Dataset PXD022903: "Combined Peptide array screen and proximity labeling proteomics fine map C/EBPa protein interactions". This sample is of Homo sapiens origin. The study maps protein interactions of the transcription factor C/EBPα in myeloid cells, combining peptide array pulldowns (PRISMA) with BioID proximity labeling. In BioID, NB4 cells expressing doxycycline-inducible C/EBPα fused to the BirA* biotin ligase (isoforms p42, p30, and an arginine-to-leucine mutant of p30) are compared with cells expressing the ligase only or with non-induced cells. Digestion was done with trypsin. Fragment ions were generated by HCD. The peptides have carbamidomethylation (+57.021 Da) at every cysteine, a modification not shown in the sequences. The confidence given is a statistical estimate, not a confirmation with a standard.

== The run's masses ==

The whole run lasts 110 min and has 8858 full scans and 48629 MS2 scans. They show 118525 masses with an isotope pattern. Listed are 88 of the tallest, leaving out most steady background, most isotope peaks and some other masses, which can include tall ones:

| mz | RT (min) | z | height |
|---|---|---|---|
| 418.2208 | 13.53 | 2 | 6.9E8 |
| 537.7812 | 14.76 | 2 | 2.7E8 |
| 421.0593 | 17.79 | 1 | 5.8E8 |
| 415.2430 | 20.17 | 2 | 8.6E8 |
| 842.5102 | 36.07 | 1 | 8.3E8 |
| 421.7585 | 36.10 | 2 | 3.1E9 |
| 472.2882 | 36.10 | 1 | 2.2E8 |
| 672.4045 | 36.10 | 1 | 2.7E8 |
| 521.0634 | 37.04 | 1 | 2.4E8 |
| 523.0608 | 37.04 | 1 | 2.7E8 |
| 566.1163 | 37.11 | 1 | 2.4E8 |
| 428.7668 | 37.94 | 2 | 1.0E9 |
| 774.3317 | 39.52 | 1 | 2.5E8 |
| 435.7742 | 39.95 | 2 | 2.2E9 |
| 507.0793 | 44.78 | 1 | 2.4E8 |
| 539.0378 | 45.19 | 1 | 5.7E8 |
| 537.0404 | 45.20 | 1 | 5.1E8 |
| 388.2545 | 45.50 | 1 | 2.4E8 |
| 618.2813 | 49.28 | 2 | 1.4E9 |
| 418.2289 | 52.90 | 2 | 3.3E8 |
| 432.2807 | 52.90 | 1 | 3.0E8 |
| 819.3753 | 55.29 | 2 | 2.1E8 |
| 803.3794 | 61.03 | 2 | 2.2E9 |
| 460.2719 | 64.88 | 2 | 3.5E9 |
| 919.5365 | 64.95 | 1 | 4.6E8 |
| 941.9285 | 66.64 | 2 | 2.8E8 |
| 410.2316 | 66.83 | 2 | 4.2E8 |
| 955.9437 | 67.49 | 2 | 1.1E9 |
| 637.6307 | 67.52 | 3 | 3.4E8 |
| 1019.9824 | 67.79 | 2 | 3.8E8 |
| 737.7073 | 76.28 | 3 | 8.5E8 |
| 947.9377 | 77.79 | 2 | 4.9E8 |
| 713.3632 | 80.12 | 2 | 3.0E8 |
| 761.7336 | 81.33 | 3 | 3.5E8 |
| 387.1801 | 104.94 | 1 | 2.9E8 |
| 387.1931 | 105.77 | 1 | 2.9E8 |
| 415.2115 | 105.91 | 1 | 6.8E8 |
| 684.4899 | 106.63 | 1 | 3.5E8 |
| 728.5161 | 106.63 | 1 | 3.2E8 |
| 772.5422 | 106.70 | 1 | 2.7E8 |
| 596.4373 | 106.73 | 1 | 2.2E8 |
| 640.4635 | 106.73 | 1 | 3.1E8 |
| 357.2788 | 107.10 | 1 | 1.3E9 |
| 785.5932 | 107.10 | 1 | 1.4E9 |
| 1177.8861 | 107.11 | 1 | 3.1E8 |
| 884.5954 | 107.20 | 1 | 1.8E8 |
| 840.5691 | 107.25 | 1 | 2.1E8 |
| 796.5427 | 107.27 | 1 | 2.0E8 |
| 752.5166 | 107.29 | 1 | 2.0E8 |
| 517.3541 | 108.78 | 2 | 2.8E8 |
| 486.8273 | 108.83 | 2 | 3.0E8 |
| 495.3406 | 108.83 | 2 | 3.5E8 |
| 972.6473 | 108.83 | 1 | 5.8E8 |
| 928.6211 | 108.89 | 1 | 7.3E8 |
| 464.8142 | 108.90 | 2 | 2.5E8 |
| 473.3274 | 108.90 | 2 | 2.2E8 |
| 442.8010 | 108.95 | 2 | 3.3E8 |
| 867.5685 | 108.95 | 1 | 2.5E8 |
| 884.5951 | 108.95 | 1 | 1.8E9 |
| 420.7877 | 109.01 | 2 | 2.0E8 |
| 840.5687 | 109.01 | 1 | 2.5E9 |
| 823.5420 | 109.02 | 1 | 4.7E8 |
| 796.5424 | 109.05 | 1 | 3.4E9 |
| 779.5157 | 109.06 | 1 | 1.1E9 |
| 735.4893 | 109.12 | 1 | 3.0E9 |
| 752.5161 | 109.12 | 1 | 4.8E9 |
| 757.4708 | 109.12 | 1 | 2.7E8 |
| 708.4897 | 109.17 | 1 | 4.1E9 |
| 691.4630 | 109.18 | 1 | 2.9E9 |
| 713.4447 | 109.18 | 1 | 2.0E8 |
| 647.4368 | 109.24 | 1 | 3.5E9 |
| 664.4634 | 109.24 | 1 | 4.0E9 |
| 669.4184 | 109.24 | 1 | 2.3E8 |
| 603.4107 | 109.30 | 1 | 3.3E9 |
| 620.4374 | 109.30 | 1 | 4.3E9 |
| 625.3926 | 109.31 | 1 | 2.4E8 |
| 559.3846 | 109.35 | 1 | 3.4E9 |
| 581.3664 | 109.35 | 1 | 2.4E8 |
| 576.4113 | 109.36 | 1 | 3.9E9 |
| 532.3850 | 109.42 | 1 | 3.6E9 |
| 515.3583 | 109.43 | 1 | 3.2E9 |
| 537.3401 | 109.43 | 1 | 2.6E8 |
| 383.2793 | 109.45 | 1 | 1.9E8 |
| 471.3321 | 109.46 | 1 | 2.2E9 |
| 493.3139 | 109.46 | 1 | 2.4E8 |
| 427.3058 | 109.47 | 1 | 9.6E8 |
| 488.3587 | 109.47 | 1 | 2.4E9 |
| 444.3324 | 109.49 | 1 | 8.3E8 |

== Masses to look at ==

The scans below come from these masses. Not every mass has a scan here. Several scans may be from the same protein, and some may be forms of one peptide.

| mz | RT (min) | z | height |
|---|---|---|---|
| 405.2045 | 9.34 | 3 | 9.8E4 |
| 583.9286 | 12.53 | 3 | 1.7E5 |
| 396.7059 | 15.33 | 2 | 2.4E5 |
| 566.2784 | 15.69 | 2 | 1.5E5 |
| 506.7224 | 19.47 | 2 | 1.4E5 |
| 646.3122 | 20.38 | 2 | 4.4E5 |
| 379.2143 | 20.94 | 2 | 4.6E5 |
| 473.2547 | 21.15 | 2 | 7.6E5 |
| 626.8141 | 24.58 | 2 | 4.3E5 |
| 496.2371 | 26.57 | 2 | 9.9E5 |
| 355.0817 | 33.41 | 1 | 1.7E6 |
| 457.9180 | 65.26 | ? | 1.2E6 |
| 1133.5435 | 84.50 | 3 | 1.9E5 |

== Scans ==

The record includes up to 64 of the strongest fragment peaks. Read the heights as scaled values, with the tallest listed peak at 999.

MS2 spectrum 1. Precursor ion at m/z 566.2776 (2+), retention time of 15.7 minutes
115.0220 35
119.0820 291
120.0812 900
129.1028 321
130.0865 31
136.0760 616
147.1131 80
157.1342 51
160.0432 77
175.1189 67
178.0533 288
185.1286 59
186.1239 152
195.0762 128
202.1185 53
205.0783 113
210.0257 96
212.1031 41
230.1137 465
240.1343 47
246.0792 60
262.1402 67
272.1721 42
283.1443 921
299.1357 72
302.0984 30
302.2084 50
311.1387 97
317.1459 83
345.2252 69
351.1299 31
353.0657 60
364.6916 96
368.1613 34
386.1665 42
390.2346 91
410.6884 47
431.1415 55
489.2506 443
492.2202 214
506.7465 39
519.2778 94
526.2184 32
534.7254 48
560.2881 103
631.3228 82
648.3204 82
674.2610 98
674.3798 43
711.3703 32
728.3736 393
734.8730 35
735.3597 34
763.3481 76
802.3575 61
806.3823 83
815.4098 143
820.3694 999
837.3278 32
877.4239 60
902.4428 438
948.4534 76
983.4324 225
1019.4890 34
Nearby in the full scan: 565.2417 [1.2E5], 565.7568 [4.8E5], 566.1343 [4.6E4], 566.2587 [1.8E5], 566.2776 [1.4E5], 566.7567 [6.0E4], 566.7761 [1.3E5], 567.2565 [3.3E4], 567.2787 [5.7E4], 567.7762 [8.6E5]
Call: TQSSPAAPGGMK
Certainty: 0.99
Fragment ions:
ion	m/z
y1-H2O	129.1028
y1-NH3	130.0865
y1	147.1131
a2	202.1185
b2-H2O	212.1031
b2	230.1137
internal PAA	240.1343
b3-H2O	299.1357
b3	317.1459
y8^2+	364.6916
b4-H2O	386.1665
y5	489.2506
y11-H2O^2+	506.7465
y6	560.2881
y7	631.3228
y8	728.3736
y9	815.4098
y10	902.4428

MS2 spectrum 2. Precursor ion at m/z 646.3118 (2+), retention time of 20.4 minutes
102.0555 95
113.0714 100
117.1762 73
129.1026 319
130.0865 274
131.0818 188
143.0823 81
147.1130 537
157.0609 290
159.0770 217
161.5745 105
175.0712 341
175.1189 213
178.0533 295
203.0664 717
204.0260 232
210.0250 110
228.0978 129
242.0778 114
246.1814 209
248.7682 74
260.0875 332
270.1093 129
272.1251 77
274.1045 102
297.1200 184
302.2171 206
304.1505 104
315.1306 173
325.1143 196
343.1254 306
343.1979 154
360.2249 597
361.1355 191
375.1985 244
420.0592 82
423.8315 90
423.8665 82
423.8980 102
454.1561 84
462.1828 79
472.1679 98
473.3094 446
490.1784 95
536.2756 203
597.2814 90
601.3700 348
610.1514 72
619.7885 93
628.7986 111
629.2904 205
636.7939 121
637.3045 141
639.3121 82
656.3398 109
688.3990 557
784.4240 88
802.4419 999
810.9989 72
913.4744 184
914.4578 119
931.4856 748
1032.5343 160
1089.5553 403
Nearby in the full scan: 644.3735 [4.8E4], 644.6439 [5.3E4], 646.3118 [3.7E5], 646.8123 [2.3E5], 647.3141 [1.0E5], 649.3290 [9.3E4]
Call: SDGTENSQLNVK
Certainty: 0.99
Fragment ions:
ion	m/z
imm. E	102.0555
y1-H2O	129.1026
y1-NH3	130.0865
internal GT-CO	131.0818
y1	147.1130
internal GT	159.0770
a2	175.0712
b2	203.0664
b3-H2O	242.0778
y2	246.1814
b3	260.0875
internal DGT	274.1045
b4-H2O	343.1254
y3-NH3	343.1979
y3	360.2249
b4	361.1355
a5	462.1828
b5-H2O	472.1679
y4	473.3094
b5	490.1784
y10-H2O^2+	536.2756
y5	601.3700
p-H2O^2+	637.3045
y6	688.3990
y7	802.4419
y8-H2O	913.4744
y8-NH3	914.4578
y8	931.4856
y9	1032.5343
y10	1089.5553

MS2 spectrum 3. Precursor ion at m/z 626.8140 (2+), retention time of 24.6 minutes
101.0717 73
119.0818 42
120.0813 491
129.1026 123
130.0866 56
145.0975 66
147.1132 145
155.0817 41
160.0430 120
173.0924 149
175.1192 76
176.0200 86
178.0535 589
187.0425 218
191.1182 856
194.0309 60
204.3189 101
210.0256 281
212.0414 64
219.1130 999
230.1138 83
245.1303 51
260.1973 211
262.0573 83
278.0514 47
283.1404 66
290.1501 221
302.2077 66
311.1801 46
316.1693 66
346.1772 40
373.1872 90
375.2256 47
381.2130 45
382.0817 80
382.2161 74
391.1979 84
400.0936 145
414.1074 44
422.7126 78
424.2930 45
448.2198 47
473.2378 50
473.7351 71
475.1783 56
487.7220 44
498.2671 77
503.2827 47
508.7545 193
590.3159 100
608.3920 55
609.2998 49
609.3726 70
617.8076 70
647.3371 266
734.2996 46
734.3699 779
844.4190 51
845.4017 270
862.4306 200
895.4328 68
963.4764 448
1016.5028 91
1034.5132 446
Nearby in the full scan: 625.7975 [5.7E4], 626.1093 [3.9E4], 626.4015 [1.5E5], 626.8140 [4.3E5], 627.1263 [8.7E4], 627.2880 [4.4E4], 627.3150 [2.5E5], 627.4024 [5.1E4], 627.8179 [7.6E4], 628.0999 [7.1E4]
Call: AFATQSGSQDLK
Certainty: 0.99
Fragment ions:
ion	m/z
imm. Q	101.0717
imm. F	120.0813
y1-H2O	129.1026
y1-NH3	130.0866
internal AT-CO	145.0975
y1	147.1132
internal AT-H2O	155.0817
internal AT	173.0924
a2	191.1182
b2	219.1130
internal TQ	230.1138
y2	260.1973
b3	290.1501
b4-H2O	373.1872
y3	375.2256
b4	391.1979
y8-H2O^2+	422.7126
internal FATQ	448.2198
y9-H2O^2+	473.2378
y4	503.2827
y10-H2O^2+	508.7545
y5	590.3159
p-H2O^2+	617.8076
y6	647.3371
y7	734.3699
y8-H2O	844.4190
y8-NH3	845.4017
y8	862.4306
y9	963.4764
y10-H2O	1016.5028
y10	1034.5132

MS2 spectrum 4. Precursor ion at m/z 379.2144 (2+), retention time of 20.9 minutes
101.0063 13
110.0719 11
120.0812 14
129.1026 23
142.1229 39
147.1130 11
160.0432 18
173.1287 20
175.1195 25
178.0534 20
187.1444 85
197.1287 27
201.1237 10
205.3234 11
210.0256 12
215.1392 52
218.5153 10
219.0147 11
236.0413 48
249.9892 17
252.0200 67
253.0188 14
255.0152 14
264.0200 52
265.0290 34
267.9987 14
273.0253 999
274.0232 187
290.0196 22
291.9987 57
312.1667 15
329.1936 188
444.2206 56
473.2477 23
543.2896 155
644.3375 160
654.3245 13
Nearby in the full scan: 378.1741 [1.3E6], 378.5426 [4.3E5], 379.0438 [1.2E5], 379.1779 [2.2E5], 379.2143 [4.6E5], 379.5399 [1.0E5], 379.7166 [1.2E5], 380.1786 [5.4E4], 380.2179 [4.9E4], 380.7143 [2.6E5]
Call: ITVDGPR
Certainty: 0.95
Fragment ions:
ion	m/z
y1	175.1195
a2	187.1444
b2-H2O	197.1287
b2	215.1392
y3-NH3	312.1667
y3	329.1936
y4	444.2206
y5	543.2896
y6	644.3375

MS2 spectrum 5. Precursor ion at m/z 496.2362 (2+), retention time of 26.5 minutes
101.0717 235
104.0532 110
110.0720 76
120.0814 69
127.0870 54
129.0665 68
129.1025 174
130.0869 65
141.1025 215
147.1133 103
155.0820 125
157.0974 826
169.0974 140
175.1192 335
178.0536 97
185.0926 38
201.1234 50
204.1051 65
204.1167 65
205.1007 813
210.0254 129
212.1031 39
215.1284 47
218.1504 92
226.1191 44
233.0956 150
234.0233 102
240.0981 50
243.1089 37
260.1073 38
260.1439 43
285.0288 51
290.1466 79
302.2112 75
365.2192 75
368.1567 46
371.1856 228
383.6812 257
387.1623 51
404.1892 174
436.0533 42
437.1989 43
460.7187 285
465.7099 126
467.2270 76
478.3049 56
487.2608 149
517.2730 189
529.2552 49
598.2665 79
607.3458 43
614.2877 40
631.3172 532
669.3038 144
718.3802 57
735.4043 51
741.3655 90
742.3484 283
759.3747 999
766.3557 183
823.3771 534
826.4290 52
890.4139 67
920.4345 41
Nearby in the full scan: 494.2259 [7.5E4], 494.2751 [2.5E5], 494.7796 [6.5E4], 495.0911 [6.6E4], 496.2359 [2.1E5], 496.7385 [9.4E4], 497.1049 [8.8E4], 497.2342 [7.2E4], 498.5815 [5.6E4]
Call: APGPAMYER
Certainty: 0.99
Fragment ions:
ion	m/z
imm. M	104.0532
a2	141.1025
b2	169.0974
y1	175.1192
b3	226.1191
y6^2+	383.6812
y8^2+	460.7187
y3	467.2270
y4	598.2665
y5	669.3038
y6	766.3557
y7	823.3771
y8	920.4345

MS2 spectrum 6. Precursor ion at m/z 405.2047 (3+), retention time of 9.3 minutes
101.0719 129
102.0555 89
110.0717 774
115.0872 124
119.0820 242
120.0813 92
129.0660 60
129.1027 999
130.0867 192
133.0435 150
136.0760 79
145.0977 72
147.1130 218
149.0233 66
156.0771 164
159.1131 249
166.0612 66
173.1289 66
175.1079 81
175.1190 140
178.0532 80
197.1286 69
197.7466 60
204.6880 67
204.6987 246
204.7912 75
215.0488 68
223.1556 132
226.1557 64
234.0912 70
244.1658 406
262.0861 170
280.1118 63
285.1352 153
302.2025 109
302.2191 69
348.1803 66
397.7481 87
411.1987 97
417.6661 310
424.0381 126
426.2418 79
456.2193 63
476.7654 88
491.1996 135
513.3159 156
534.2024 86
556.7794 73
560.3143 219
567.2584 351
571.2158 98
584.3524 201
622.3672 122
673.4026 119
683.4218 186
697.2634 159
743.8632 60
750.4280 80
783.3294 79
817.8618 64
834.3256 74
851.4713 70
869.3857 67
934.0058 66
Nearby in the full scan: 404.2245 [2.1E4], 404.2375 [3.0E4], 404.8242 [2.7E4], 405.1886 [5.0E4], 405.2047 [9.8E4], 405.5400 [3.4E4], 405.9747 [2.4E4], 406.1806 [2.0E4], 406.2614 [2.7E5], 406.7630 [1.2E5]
Call: TCTTQHQLPK
Certainty: 0.99
Fragment ions:
ion	m/z
imm. Q	101.0719
imm. H	110.0717
y1-H2O	129.1027
y1-NH3	130.0867
imm. C(cam)	133.0435
y1	147.1130
y2-H2O	226.1557
a2	234.0912
y2	244.1658
b2	262.0861
y7^2+	426.2418
y8^2+	476.7654
y9^2+	556.7794
y5	622.3672
y6	750.4280
y7	851.4713

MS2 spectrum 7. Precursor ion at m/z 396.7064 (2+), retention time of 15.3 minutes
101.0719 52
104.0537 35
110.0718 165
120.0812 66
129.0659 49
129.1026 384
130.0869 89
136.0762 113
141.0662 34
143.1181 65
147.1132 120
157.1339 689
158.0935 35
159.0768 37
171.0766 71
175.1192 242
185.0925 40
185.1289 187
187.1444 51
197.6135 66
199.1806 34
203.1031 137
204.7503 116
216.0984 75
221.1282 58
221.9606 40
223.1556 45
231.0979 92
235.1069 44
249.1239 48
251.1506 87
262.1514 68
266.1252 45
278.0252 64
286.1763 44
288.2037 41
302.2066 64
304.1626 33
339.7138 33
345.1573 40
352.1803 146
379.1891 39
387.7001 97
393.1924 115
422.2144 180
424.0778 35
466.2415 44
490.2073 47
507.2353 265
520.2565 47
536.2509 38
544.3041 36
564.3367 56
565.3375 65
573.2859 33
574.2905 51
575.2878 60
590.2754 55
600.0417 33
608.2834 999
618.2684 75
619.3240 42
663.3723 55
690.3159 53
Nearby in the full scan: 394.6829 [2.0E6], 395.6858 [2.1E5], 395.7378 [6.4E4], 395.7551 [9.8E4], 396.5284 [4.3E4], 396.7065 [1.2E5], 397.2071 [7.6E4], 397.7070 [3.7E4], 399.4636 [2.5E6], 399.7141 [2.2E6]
Call: ALTNMSR
Certainty: 0.99
Fragment ions:
ion	m/z
imm. M	104.0537
a2	157.1339
y1-NH3	158.0935
y1	175.1192
b2	185.1289
internal TN	216.0984
y2	262.1514
b3	286.1763
y6-H2O^2+	352.1803
p-H2O^2+	387.7001
y3	393.1924
y4-NH3	490.2073
y4	507.2353
y5-H2O	590.2754
y5	608.2834

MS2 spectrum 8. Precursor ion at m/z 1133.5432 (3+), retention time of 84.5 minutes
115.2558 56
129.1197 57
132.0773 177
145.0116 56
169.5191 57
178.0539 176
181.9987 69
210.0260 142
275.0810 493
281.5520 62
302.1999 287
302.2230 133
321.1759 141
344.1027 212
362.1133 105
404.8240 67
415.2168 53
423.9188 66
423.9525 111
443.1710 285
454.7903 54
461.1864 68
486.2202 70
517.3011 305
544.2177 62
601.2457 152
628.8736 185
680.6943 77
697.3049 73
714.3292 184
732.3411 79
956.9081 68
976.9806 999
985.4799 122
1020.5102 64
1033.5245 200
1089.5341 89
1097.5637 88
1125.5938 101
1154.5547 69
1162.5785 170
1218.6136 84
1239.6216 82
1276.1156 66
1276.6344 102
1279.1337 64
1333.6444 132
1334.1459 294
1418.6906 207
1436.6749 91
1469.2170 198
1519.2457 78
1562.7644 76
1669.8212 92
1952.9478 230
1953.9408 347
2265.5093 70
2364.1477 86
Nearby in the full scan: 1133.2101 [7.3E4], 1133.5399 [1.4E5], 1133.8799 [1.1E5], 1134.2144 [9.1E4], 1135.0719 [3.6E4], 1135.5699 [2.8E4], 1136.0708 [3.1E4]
Call: NCSVTGIDDLEQIPADTTDINHLETQPVSSK selected as M+1
Certainty: 0.99
Fragment ions:
ion	m/z
b2	275.0810
y3	321.1759
b3-H2O	344.1027
b3	362.1133
b4-H2O	443.1710
b4	461.1864
internal DLEQ	486.2202
y5	517.3011
b5-H2O	544.2177
b6-H2O	601.2457
b7-H2O	714.3292
b7	732.3411
y18^2+	976.9806
y19^2+	1033.5245
y20^2+	1097.5637
y10	1125.5938
y22^2+	1218.6136
y11	1239.6216
y23^2+	1276.1156
y24^2+	1333.6444
y24^2+ 13C	1334.1459
y26^2+	1418.6906
y27^2+	1469.2170
y15	1669.8212
y18	1952.9478
y18 13C	1953.9408

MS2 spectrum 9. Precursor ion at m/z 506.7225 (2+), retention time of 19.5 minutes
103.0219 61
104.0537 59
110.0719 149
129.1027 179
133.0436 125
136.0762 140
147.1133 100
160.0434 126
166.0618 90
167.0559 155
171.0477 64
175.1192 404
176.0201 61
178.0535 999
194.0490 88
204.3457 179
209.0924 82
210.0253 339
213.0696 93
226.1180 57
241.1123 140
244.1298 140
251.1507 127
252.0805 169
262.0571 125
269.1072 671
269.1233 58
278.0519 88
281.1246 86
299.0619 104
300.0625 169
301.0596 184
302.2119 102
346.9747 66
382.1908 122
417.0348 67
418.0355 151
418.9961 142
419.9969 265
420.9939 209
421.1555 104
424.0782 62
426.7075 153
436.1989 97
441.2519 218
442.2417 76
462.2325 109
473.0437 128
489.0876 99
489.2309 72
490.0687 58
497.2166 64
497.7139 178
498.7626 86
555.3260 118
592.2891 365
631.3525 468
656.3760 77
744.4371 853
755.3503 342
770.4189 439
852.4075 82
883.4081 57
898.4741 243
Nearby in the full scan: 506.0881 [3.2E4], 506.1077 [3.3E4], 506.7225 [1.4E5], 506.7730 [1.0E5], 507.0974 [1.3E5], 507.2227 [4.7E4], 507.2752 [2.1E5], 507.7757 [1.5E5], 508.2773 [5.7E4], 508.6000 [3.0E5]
Call: CPYGVTCR
Certainty: 0.99
Fragment ions:
ion	m/z
a1	133.0436
imm. Y	136.0762
y1	175.1192
b3	421.1555
y7^2+	426.7075
y3	436.1989
p-H2O^2+	497.7139
y5	592.2891
y6	755.3503
y7	852.4075

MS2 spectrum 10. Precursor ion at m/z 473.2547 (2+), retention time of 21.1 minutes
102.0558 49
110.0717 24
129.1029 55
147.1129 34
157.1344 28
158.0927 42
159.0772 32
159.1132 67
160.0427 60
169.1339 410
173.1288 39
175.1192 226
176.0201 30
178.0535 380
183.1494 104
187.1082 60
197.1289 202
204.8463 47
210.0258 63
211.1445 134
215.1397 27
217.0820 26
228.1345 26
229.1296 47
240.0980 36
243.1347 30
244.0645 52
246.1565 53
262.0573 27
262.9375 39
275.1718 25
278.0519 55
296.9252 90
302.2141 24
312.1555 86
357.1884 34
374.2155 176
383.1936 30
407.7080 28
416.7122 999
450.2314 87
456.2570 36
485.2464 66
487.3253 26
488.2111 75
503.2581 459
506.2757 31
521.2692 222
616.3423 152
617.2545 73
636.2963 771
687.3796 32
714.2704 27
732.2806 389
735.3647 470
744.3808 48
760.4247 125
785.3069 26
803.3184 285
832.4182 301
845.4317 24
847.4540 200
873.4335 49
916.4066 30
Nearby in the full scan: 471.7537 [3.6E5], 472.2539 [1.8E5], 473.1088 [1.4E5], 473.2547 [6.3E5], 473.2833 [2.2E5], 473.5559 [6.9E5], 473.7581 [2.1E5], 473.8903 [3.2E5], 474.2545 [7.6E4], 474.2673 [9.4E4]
Call: IPVDASTSR
Certainty: 0.99
Fragment ions:
ion	m/z
y1-NH3	158.0927
internal AS	159.0772
internal PV-CO	169.1339
y1	175.1192
a2	183.1494
internal PV	197.1289
b2	211.1445
internal PVD	312.1555
internal PVDA	383.1936
y8-H2O^2+	407.7080
y8^2+	416.7122
y4	450.2314
y5-H2O	503.2581
y5	521.2692
y6	636.2963
y7	735.3647
y8	832.4182
Probably co-isolated: SREDEDALEQAR, charge 3, m/z 473.56; its peaks: y2 246.1565, y3 374.2155, b4 488.2111, y5 616.3423, b5 617.2545, y6 687.3796, b6 732.2806, b7 803.3184, b8 916.4066

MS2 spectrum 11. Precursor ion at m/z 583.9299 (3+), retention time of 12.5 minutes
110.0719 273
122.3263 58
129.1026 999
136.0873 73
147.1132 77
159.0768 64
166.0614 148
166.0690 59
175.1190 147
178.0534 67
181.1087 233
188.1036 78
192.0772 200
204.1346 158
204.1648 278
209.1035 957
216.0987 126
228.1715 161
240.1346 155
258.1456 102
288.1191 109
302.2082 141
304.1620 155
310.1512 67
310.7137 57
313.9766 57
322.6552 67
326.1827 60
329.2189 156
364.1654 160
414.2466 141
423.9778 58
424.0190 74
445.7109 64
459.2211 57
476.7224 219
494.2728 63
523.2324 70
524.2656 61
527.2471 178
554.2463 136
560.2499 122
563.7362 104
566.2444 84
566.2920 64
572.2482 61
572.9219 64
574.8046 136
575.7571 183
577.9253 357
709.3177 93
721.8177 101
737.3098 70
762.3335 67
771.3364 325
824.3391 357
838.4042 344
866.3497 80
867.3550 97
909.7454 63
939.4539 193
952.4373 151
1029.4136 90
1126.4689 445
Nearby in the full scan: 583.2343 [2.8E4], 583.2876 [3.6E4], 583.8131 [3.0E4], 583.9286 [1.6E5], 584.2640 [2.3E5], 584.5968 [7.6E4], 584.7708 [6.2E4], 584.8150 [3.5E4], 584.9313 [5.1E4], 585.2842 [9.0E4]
Call: AHTGEKPYECNVCGK
Certainty: 0.99
Fragment ions:
ion	m/z
imm. H	110.0719
y1-H2O	129.1026
y1	147.1132
a2	181.1087
y2	204.1346
b2	209.1035
internal TGE	288.1191
b3	310.1512
y3	364.1654
y5-NH3	560.2499
y9^2+	563.7362
p-H2O^3+	577.9253
y6	737.3098
y13-H2O^2+	762.3335
y13^2+	771.3364
y7	866.3497
y8	1029.4136
y9	1126.4689

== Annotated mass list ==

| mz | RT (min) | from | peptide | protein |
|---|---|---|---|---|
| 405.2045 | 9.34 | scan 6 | TCTTQHQLPK | KNL1 |
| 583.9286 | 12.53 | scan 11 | AHTGEKPYECNVCGK | RBAK |
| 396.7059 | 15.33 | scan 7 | ALTNMSR | POLDIP3 |
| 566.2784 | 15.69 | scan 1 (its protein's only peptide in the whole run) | TQSSPAAPGGMK | HDAC5 (rests on one peptide) |
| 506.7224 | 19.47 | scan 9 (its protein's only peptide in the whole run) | CPYGVTCR | DUS3L (rests on one peptide) |
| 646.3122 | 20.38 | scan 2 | SDGTENSQLNVK | RIF1 |
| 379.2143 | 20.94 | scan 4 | ITVDGPR | RUNX1 (or a close relative) |
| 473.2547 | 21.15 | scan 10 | IPVDASTSR | RUNX1 |
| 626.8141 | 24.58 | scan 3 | AFATQSGSQDLK | EGR1 |
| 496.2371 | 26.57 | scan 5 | APGPAMYER | MSANTD2 |
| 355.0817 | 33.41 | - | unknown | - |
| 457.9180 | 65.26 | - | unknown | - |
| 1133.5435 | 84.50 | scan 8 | NCSVTGIDDLEQIPADTTDINHLETQPVSSK selected as M+1 | KNL1 |

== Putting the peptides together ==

- Scans 4 and 10: 2 peptides of Runt-related transcription factor 1 (RUNX1, Q01196). These scans cover residues 3-11 and 168-174 of its 453 residues. 1 of the peptides could also come from a close relative.
- Scans 6 and 8: 2 peptides of Outer kinetochore KNL1 complex subunit KNL1 (KNL1, Q8NG31). These scans cover residues 1688-1718 and 2215-2224 of its 2342 residues.